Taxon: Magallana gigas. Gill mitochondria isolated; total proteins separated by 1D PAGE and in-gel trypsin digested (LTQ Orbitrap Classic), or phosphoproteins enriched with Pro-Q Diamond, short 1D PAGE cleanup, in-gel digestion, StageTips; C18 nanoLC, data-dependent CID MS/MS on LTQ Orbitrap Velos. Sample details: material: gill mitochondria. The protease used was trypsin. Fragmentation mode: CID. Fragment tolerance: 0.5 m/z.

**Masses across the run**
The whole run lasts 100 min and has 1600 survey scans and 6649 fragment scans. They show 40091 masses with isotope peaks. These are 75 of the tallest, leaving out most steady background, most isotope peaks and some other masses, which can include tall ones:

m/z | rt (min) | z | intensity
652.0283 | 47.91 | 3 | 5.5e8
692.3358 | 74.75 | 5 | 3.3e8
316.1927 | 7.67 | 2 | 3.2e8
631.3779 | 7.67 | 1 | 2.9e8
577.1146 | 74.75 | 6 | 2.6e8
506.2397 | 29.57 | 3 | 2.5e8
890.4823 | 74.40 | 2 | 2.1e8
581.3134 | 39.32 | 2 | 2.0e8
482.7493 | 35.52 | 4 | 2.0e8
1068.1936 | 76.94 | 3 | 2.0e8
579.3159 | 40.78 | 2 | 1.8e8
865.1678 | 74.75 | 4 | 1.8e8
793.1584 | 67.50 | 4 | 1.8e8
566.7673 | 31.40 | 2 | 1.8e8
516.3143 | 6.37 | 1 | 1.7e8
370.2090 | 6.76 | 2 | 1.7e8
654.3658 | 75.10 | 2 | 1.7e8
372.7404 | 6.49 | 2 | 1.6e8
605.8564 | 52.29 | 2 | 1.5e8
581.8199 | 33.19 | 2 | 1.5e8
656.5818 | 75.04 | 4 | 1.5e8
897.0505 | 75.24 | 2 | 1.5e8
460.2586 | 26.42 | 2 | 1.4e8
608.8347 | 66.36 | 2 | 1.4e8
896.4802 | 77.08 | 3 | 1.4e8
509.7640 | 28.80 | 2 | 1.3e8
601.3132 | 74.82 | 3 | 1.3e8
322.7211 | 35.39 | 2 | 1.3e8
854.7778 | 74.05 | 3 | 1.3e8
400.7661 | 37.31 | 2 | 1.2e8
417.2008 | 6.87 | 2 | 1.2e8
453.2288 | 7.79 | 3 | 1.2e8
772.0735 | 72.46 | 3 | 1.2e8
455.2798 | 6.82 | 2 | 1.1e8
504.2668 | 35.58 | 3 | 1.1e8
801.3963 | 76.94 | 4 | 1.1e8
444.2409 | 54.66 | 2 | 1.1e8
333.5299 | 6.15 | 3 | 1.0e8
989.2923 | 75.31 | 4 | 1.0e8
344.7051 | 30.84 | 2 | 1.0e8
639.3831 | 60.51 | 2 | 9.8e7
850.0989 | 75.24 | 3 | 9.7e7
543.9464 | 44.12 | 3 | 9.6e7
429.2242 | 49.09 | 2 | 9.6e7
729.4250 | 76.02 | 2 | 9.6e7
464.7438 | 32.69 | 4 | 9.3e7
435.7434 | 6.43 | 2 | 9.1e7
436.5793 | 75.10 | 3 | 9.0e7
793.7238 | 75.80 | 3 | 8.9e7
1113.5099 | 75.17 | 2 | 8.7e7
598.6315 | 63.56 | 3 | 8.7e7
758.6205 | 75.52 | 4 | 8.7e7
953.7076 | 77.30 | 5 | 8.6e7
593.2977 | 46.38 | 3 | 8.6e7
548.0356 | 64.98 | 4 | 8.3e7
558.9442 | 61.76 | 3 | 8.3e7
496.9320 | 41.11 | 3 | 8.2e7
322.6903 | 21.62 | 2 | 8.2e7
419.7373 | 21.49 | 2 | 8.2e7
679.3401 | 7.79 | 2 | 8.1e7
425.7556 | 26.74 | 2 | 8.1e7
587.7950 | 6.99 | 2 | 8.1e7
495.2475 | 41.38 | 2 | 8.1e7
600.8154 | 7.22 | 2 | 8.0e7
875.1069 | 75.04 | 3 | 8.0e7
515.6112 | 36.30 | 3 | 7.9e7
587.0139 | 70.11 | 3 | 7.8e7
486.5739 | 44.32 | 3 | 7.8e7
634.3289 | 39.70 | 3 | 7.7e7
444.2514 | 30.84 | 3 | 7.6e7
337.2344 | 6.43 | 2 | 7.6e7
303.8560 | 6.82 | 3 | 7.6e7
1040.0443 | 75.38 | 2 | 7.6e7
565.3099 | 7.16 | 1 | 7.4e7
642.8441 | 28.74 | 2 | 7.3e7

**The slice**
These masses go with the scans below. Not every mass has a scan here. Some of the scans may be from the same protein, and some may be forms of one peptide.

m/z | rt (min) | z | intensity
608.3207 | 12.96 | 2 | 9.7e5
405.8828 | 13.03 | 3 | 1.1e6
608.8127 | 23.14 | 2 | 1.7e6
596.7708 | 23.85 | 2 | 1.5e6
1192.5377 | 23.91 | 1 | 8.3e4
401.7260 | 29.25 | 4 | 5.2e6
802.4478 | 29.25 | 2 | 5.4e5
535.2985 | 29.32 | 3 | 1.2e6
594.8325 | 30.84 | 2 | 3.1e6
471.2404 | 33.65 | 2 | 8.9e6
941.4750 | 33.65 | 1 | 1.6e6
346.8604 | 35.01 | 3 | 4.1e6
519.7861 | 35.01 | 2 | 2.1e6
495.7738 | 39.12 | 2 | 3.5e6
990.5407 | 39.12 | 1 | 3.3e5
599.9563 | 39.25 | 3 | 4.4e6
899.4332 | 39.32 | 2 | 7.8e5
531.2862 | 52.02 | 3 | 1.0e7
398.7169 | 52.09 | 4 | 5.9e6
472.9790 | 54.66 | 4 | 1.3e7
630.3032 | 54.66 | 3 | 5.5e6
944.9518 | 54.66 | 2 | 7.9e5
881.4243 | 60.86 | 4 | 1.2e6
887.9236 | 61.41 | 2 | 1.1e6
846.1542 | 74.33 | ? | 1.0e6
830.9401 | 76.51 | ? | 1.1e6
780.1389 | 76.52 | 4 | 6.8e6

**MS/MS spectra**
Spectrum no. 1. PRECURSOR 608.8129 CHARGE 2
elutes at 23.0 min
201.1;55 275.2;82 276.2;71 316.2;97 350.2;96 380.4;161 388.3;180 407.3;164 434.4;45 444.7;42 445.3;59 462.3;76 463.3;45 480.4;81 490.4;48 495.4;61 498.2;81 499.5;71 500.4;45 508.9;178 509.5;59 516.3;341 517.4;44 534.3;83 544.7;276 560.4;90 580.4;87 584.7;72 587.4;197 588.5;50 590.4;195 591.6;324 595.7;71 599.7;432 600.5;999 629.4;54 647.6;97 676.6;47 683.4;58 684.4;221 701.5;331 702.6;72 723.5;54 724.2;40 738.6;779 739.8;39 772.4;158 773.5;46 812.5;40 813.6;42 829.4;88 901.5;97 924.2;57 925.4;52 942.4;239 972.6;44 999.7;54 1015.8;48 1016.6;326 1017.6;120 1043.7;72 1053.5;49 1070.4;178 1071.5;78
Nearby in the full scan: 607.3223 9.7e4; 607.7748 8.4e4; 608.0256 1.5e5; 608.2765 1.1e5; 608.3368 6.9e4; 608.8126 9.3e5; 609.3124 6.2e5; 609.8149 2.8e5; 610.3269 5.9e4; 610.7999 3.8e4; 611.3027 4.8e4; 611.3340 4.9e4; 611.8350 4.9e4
Fragment annotation:
  275.2 y2 +QK
  388.3 y3 +L
  516.3 y4 +Q
  587.4 y5 +A
  701.5 y6 +N
  772.4 y7 +A
  901.5 y8 +E
  1016.6 y9 +D
  508.9 y9++
  201.1 b2 +SI
  316.2 b3 +D
  445.3 b4 +E
  829.4 b8
  942.4 b9 +L
  1070.4 b10 +Q
  498.2 b5-H2O
  812.5 b8-NH3
  1053.5 b10-NH3
  684.4 y6-NH3 or b7-NH3
  599.7 prec-H2O++
  517.4 y4 isotope
  588.5 y5 isotope
  702.6 y6 isotope
  773.5 y7 isotope
  1017.6 y9 isotope
  1071.5 b10 isotope
ID: SIDEANAQLQK (prob. 99%)
Protein: Methyltransferase domain-containing protein (CGI_10007416, K1PU04, Magallana gigas)

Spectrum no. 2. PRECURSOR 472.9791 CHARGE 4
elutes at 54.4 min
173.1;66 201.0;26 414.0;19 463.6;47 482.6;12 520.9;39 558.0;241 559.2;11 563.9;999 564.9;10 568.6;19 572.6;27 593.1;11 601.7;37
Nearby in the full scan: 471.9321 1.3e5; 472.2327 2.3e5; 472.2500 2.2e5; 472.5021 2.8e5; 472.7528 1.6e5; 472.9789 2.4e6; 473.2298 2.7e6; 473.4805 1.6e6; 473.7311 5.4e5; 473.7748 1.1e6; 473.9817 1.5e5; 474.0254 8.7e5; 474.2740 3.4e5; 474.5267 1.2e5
Fragment annotation:
  520.9 y13+++
  563.9 y14+++ +E
  601.7 y15+++ +L
  201.0 b2 +SL
  173.1 a2
  558.0 y14-H2O+++ or y14-NH3+++
ID: SLEDFIKDDTSGDYRK (prob. 90%)
Protein: Annexin (A0A8W8MLT7, Magallana gigas)

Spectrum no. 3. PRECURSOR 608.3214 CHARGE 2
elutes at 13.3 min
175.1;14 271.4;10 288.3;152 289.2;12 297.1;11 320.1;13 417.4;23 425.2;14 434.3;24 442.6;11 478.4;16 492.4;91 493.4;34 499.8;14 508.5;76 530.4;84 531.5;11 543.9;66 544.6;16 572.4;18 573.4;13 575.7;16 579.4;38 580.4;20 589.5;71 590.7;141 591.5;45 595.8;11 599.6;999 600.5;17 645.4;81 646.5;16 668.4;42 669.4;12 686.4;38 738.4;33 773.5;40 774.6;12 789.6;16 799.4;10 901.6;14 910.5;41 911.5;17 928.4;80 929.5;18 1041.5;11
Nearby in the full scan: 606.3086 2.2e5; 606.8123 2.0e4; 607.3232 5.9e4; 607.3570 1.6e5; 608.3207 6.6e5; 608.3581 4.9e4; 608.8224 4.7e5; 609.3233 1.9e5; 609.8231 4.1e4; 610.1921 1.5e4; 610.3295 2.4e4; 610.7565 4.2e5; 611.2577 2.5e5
Fragment annotation:
  288.3 y2 +IR
  417.4 y3 +E
  530.4 y4 +I
  645.4 y5 +D
  773.5 y6 +K
  508.5 y8++ +NQ
  543.9 y9++ +A
  686.4 b6
  928.4 b8 +IE
  668.4 b6-H2O
  910.5 b8-H2O
  599.6 prec-H2O++
  531.5 y4 isotope
  646.5 y5 isotope
  774.6 y6 isotope
  929.5 b8 isotope
ID: EANQKDIEIR (prob. 99%)
Protein: Uncharacterized protein (A0A8W8LS96, Magallana gigas)

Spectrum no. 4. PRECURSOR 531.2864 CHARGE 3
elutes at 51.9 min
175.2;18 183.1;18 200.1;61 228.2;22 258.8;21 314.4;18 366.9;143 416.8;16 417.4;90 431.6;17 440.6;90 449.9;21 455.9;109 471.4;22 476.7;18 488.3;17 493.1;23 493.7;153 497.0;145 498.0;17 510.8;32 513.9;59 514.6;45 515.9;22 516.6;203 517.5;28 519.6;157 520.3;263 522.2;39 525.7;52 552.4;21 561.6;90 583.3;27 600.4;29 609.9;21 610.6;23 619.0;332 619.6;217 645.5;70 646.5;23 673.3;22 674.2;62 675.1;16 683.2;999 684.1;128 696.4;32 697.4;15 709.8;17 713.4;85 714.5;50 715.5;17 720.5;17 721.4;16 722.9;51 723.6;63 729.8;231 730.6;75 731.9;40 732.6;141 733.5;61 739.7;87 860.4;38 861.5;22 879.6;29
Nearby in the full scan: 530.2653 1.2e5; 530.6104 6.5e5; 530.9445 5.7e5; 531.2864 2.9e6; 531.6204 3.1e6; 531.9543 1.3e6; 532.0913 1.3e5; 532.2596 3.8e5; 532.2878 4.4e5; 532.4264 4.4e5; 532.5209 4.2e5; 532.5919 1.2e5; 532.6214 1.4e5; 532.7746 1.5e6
Fragment annotation:
  417.4 y3 +NKR
  516.6 y4 +V
  258.8 y4++
  732.6 y6 +SE
  366.9 y6++
  879.6 y7 +F
  440.6 y7++
  497.0 y8++ +L
  561.6 y9++ +E
  619.0 y10++ +D
  683.2 y11++ +K
  455.9 y11+++
  739.7 y12++ +L
  493.7 y12+++
  228.2 b2 +NL
  471.4 b4 +KD
  600.4 b5 +E
  713.4 b6 +L
  696.4 b6-NH3
  517.5 y4 isotope
  697.4 b6-NH3 isotope
  733.5 y6 isotope
ID: NLKDELFSEVNKR (prob. 99%)
Protein: Uncharacterized protein (A0A8W8LS96, Magallana gigas)

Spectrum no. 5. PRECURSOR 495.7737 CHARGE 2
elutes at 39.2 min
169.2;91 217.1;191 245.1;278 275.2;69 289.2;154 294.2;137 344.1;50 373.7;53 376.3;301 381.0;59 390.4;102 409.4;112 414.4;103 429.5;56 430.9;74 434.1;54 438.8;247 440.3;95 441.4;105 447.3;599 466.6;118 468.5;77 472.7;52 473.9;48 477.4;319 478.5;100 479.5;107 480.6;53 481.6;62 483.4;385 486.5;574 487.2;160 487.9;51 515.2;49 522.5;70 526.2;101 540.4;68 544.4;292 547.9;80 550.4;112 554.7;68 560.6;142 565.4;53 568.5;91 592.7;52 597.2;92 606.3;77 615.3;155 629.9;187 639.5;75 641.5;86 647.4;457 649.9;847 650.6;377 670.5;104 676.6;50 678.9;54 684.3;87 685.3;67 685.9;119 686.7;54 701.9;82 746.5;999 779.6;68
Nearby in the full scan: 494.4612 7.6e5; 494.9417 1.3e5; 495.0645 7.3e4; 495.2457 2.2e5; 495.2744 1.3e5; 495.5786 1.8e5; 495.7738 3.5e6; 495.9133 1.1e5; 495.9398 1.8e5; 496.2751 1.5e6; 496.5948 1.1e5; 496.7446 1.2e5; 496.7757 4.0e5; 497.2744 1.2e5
Fragment annotation:
  289.2 y3 +GGR
  376.3 y4 +S
  447.3 y5 +A
  647.4 y7 +SL
  746.5 y8 +V
  245.1 b2 +LM
  544.4 b5 +VSL
  615.3 b6 +A
  486.5 prec-H2O++
ID: LMVSLASGGR (prob. 99%)
Protein: Annexin (A0A8W8MLT7, Magallana gigas)

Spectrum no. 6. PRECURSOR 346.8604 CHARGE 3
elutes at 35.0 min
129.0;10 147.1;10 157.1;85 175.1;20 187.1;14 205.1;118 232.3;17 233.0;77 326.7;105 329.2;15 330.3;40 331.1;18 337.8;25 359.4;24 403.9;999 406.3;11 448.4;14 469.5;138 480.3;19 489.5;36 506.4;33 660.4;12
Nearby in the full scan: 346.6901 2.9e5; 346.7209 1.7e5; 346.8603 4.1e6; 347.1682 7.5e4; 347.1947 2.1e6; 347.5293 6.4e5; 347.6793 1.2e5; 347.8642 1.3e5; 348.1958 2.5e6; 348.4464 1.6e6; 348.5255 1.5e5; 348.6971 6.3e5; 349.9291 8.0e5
Fragment annotation:
  359.4 y3 +LVK
  330.3 y6++ +GKD
  403.9 y7++ +F
  469.5 y8++ +M
  233.0 b2 +TM
  205.1 a2
ID: TMFGKDLVK (prob. 99%)
Protein: Annexin (A0A8W8MLT7, Magallana gigas)

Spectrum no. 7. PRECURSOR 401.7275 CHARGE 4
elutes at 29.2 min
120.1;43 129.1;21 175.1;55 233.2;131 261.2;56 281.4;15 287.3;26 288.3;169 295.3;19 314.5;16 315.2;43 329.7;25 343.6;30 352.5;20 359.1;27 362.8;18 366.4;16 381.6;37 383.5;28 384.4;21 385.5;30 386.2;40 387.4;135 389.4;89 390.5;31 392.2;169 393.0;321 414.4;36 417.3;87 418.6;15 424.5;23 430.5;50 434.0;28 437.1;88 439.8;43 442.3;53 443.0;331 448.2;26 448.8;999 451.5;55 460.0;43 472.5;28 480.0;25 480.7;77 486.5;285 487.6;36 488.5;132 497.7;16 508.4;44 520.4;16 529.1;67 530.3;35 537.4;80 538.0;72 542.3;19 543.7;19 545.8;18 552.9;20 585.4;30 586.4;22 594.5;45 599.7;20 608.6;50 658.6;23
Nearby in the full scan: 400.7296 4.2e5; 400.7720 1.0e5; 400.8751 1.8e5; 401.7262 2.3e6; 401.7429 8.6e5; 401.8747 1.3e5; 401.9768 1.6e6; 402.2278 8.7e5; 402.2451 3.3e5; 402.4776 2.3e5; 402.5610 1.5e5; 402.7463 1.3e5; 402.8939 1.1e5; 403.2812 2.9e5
Against scan 3, the neutral mass is about 388.25 Da heavier. The peaks in common include that scan's y2, y3 and y8++.
Fragment annotation:
  175.1 y1 +R
  288.3 y2 +I
  417.3 y3 +E
  387.4 y6++ +KDI
  508.4 y8++ +NQ
  448.8 y11+++ +KEA
  486.5 y12+++ +I
  261.2 b2 +FI
  389.4 b3 +K
  233.2 a2
  390.5 b3 isotope
ID: FIKEANQKDIEIR (prob. 99%)
Protein: Uncharacterized protein (A0A8W8LS96, Magallana gigas)

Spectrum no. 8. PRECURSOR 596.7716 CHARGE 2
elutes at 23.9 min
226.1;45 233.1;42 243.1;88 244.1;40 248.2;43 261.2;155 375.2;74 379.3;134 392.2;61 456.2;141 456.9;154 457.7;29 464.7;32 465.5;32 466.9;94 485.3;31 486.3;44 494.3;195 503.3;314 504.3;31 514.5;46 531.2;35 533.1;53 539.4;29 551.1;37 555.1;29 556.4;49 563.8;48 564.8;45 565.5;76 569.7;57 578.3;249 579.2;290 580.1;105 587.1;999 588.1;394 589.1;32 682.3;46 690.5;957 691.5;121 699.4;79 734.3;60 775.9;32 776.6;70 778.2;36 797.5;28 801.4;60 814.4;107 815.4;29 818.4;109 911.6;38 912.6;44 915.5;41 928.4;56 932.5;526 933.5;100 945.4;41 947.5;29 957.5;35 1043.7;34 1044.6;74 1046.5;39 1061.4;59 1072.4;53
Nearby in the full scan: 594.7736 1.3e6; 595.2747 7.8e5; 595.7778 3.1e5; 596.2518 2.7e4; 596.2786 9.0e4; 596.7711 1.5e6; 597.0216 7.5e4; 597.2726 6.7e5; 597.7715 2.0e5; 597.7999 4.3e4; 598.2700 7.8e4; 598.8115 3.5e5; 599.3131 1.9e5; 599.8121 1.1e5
Fragment annotation:
  248.2 y2 +TK
  379.3 y3 +M
  494.3 y4 +D
  690.5 y6 +PV
  818.4 y7 +Q
  932.5 y8 +N
  466.9 y8++
  261.2 b2 +ME
  375.2 b3 +N
  503.3 b4 +Q
  699.4 b6 +PV
  814.4 b7 +D
  945.4 b8 +M
  1046.5 b9 +T
  801.4 y7-NH3
  915.5 y8-NH3
  1044.6 y9-NH3
  243.1 b2-H2O
  485.3 b4-H2O
  486.3 b4-NH3
  682.3 b6-NH3
  797.5 b7-NH3
  928.4 b8-NH3
  233.1 a2
  504.3 b4 isotope
  691.5 y6 isotope
  815.4 b7 isotope
  933.5 y8 isotope
ID: MENQPVDMTK (prob. 99%)
Protein: Annexin (A0A8W8MLT7, Magallana gigas)

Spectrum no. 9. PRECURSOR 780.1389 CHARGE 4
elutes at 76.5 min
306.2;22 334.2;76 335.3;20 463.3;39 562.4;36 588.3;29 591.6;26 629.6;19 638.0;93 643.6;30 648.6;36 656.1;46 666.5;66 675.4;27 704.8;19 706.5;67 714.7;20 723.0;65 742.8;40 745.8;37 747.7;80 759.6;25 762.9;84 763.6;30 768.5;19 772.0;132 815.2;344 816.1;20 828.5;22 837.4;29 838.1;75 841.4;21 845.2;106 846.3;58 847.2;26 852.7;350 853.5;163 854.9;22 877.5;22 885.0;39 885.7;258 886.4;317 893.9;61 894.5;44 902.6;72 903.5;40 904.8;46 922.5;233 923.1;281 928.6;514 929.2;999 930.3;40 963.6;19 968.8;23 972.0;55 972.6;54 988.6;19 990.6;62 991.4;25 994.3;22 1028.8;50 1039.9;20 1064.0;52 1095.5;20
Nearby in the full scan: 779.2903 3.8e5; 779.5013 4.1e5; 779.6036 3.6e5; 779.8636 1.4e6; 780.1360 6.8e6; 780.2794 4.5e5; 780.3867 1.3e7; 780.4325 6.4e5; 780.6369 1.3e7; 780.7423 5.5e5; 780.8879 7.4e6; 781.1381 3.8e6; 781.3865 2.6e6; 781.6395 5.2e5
Fragment annotation:
  772.0 y13++
  837.4 y14++ +M
  922.5 y16++ +GL
  972.0 y17++ +V
  638.0 b12++
  723.0 b14++ +GL
  845.2 b16-H2O++
ID: SELGGKFEDVIVGLMMTEAEYDASELKR (prob. 90%)
Protein: Annexin (A0A8W8MLT7, Magallana gigas)

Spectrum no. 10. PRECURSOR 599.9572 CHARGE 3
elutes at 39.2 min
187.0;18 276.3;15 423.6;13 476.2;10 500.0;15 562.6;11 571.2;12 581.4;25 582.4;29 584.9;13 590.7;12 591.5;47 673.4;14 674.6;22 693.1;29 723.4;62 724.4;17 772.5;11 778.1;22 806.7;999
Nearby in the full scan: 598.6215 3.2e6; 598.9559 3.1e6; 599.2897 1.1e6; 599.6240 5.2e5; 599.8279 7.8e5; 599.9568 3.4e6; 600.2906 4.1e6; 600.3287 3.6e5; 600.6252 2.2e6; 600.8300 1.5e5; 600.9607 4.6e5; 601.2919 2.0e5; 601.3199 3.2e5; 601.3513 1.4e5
Fragment annotation:
  693.1 y11++
  806.7 y14++ +GGL
ID: SVGGLESEEDYPYKPK (prob. 90%)
Protein: Cathepsin L (A0A8W8J5G8, Magallana gigas)

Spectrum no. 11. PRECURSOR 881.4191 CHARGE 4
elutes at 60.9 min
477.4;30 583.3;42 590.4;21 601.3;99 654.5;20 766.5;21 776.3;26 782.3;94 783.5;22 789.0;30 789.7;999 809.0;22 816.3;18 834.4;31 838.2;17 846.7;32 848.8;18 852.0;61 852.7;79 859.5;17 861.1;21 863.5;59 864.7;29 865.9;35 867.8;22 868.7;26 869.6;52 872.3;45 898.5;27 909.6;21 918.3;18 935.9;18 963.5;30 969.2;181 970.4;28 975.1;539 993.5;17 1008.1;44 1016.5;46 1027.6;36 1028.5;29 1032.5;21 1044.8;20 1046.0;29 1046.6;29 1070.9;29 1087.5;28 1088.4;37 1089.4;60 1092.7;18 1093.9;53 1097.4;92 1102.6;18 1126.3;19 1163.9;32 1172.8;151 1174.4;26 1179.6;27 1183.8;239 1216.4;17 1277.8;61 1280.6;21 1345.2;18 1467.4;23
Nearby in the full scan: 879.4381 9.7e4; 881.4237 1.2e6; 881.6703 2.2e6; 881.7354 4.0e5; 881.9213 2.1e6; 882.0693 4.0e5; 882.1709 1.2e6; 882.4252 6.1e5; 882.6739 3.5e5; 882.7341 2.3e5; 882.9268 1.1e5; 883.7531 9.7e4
Fragment annotation:
  477.4 y4
  590.4 y5 +L
  834.4 y7 +DE
  963.5 y8 +E
  1046.0 y17++
  1172.8 y20++ +PGV
  782.3 y20+++
  1277.8 y22++ +PL
  975.1 y26+++
  601.3 b6
  898.5 b9 +PSL
  1179.6 b12 +APL
  909.6 b18++
  1280.6 b24++
  1467.4 b27++ +EDE
  583.3 b6-H2O
ID: GTVEDVPSLAPLPGVQKEPEEEEEEDELNESK (prob. 99%)
Protein: Malectin domain-containing protein (A0A8W8KCS5, Magallana gigas)

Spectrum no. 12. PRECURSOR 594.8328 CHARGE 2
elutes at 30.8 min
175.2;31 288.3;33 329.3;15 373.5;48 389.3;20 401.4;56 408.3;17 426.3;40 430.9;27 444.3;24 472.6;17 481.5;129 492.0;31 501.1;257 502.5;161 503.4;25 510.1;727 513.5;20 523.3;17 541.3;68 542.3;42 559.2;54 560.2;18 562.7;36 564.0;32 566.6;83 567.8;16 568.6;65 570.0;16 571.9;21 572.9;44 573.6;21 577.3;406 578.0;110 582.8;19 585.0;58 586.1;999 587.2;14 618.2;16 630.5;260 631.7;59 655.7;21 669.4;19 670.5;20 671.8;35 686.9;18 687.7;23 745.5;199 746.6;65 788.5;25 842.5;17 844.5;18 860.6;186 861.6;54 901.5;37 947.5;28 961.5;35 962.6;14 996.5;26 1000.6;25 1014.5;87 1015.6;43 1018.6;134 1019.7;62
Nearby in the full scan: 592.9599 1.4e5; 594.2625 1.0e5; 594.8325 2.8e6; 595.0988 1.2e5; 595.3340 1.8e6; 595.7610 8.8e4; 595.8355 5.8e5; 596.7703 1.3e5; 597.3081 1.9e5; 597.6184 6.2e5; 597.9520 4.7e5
Fragment annotation:
  175.2 y1 +R
  288.3 y2 +I
  401.4 y3 +L
  502.5 y4 +T
  630.5 y5 +K
  745.5 y6 +D
  373.5 y6++
  860.6 y7 +D
  430.9 y7++
  961.5 y8 +T
  481.5 y8++
  1018.6 y9 +G
  510.1 y9++
  566.6 y10++ +L
  444.3 b5
  559.2 b6 +D
  788.5 b8 +KT
  901.5 b9 +L
  1014.5 b10 +I
  1000.6 y9-H2O
  501.1 y9-H2O++
  426.3 b5-H2O
  541.3 b6-H2O
  996.5 b10-H2O
  586.1 prec-H2O++
  503.4 y4 isotope
  560.2 b6 isotope
  631.7 y5 isotope
  746.6 y6 isotope
  861.6 y7 isotope
  962.6 y8 isotope
  1015.6 b10 isotope
  1019.7 y9 isotope
ID: GLGTDDKTLIR (prob. 99%)
Protein: Annexin (A0A8W8MLT7, Magallana gigas)

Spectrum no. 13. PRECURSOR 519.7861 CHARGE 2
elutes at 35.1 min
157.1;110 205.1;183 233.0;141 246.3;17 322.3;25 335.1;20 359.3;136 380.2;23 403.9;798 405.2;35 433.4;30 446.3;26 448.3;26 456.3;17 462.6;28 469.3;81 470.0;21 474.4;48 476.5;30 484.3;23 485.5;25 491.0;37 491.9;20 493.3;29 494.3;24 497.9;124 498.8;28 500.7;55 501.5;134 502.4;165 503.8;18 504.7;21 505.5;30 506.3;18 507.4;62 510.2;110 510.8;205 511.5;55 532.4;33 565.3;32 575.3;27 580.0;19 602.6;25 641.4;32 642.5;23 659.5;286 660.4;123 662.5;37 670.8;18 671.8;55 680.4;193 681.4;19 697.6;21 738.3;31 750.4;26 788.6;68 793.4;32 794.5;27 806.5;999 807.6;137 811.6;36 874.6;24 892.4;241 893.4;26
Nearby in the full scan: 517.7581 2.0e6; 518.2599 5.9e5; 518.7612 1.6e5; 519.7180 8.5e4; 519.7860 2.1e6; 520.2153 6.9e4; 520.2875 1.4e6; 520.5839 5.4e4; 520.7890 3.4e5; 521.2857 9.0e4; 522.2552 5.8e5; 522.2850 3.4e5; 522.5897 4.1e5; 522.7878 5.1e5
Same neutral mass as scan 6, at another charge and at about the same time. Recurring here: that scan's b2, y3, y7++ and y8++.
Fragment annotation:
  246.3 y2 +VK
  359.3 y3 +L
  474.4 y4 +D
  659.5 y6 +GK
  806.5 y7 +F
  403.9 y7++
  469.3 y8++ +M
  233.0 b2 +TM
  380.2 b3 +F
  565.3 b5 +GK
  680.4 b6 +D
  793.4 b7 +L
  892.4 b8 +V
  641.4 y6-H2O
  788.6 y7-H2O
  874.6 b8-H2O
  205.1 a2
  510.8 prec-H2O++
  660.4 y6 isotope
  681.4 b6 isotope
  807.6 y7 isotope
  893.4 b8 isotope
ID: TMFGKDLVK (prob. 99%)
Protein: Annexin (A0A8W8MLT7, Magallana gigas)

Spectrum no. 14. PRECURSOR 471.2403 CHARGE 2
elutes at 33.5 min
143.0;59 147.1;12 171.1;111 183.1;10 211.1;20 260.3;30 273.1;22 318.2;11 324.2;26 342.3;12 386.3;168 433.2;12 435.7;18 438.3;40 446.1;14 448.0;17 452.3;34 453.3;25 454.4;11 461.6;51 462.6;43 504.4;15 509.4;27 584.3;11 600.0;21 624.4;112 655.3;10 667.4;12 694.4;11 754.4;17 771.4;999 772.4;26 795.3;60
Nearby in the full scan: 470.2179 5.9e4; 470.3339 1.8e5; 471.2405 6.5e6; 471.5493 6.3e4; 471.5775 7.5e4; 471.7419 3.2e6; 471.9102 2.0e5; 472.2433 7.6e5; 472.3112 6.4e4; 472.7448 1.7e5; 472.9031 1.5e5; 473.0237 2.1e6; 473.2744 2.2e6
Fragment annotation:
  438.3 y3 +YQK
  509.4 y4 +A
  624.4 y5 +D
  771.4 y6 +F
  386.3 y6++
  171.1 b2 +AV
  433.2 b4 +FD
  795.3 b7 +AYQ
  143.0 a2
  772.4 y6 isotope
ID: AVFDAYQK (prob. 99%)
Protein: Annexin (A0A8W8MLT7, Magallana gigas)

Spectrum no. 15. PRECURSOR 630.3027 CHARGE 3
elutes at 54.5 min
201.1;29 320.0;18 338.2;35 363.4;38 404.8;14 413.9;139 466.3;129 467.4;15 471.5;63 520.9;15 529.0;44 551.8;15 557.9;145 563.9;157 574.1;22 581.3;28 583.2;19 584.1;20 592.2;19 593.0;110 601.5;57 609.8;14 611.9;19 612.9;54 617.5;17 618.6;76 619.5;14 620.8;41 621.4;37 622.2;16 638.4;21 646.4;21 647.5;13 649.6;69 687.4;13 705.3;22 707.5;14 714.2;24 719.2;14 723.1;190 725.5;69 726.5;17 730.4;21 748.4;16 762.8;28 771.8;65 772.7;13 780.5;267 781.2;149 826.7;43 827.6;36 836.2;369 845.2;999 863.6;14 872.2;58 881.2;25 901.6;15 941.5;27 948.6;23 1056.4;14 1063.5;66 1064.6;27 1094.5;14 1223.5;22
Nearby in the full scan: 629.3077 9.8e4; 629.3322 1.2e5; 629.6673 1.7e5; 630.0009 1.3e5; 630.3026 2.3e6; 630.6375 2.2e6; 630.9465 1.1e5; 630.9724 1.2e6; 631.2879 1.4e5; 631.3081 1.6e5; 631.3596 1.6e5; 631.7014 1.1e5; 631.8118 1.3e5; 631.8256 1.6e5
The same neutral mass as scan 2, at another charge and at about the same time. Recurring here: scan 2's b2, y14+++ and y15+++.
Fragment annotation:
  466.3 y3 +YRK
  581.3 y4 +D
  638.4 y5 +G
  725.5 y6 +S
  363.4 y6++
  413.9 y7++ +T
  941.5 y8 +D
  471.5 y8++
  529.0 y9++ +D
  593.0 y10++ +K
  649.6 y11++ +I
  723.1 y12++ +F
  780.5 y13++ +D
  845.2 y14++ +E
  563.9 y14+++
  601.5 y15+++ +L
  201.1 b2 +SL
  705.3 b6
  948.6 b8 +KD
  1063.5 b9 +D
  872.2 b15++
  621.4 y5-NH3
  836.2 y14-H2O++
  557.9 y14-H2O+++
  467.4 y3 isotope
  726.5 y6 isotope
  1064.6 b9 isotope
ID: SLEDFIKDDTSGDYRK (prob. 99%)
Protein: Annexin (A0A8W8MLT7, Magallana gigas)

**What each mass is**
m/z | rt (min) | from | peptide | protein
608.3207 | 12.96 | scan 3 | EANQKDIEIR | Uncharacterized protein (A0A8W8LS96)
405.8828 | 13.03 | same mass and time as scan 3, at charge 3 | EANQKDIEIR | Uncharacterized protein (A0A8W8LS96)
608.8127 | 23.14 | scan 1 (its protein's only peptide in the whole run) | SIDEANAQLQK | Methyltransferase domain-containing protein (K1PU04) (rests on one peptide)
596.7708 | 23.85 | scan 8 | MENQPVDMTK | Annexin (A0A8W8MLT7)
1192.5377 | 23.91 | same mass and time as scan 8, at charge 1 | MENQPVDMTK | Annexin (A0A8W8MLT7)
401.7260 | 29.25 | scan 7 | FIKEANQKDIEIR | Uncharacterized protein (A0A8W8LS96)
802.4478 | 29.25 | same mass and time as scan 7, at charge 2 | FIKEANQKDIEIR | Uncharacterized protein (A0A8W8LS96)
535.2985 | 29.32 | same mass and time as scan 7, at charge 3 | FIKEANQKDIEIR | Uncharacterized protein (A0A8W8LS96)
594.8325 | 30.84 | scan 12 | GLGTDDKTLIR | Annexin (A0A8W8MLT7)
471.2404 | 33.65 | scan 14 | AVFDAYQK | Annexin (A0A8W8MLT7)
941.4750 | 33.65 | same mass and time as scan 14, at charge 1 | AVFDAYQK | Annexin (A0A8W8MLT7)
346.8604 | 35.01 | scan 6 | TMFGKDLVK | Annexin (A0A8W8MLT7)
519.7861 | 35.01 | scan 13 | TMFGKDLVK | Annexin (A0A8W8MLT7)
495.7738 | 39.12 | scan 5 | LMVSLASGGR | Annexin (A0A8W8MLT7)
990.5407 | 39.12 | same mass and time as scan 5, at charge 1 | LMVSLASGGR | Annexin (A0A8W8MLT7)
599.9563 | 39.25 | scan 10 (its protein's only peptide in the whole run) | SVGGLESEEDYPYKPK | Cathepsin L (A0A8W8J5G8) (rests on one peptide)
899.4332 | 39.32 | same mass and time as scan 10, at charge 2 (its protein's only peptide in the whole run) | SVGGLESEEDYPYKPK | Cathepsin L (A0A8W8J5G8) (rests on one peptide)
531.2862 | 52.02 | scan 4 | NLKDELFSEVNKR | Uncharacterized protein (A0A8W8LS96)
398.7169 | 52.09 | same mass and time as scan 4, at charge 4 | NLKDELFSEVNKR | Uncharacterized protein (A0A8W8LS96)
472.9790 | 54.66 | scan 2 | SLEDFIKDDTSGDYRK | Annexin (A0A8W8MLT7)
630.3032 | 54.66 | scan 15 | SLEDFIKDDTSGDYRK | Annexin (A0A8W8MLT7)
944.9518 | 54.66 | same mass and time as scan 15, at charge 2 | SLEDFIKDDTSGDYRK | Annexin (A0A8W8MLT7)
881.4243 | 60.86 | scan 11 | GTVEDVPSLAPLPGVQKEPEEEEEEDELNESK | Malectin domain-containing protein (A0A8W8KCS5)
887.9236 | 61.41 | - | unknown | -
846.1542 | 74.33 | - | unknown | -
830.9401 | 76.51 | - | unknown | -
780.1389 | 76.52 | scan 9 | SELGGKFEDVIVGLMMTEAEYDASELKR | Annexin (A0A8W8MLT7)

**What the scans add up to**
- Scans 2, 5, 6, 8, 9, 12, 13, 14 and 15: 7 peptides of Annexin (A0A8W8MLT7, Magallana gigas). These scans cover residues 55-63, 67-94, 148-167, 204-211, 257-267 and 291-306 of its 409 residues.
- Scans 3, 4 and 7: 3 peptides of Uncharacterized protein (A0A8W8LS96, Magallana gigas). These scans cover residues 162-174 and 220-232 of its 275 residues.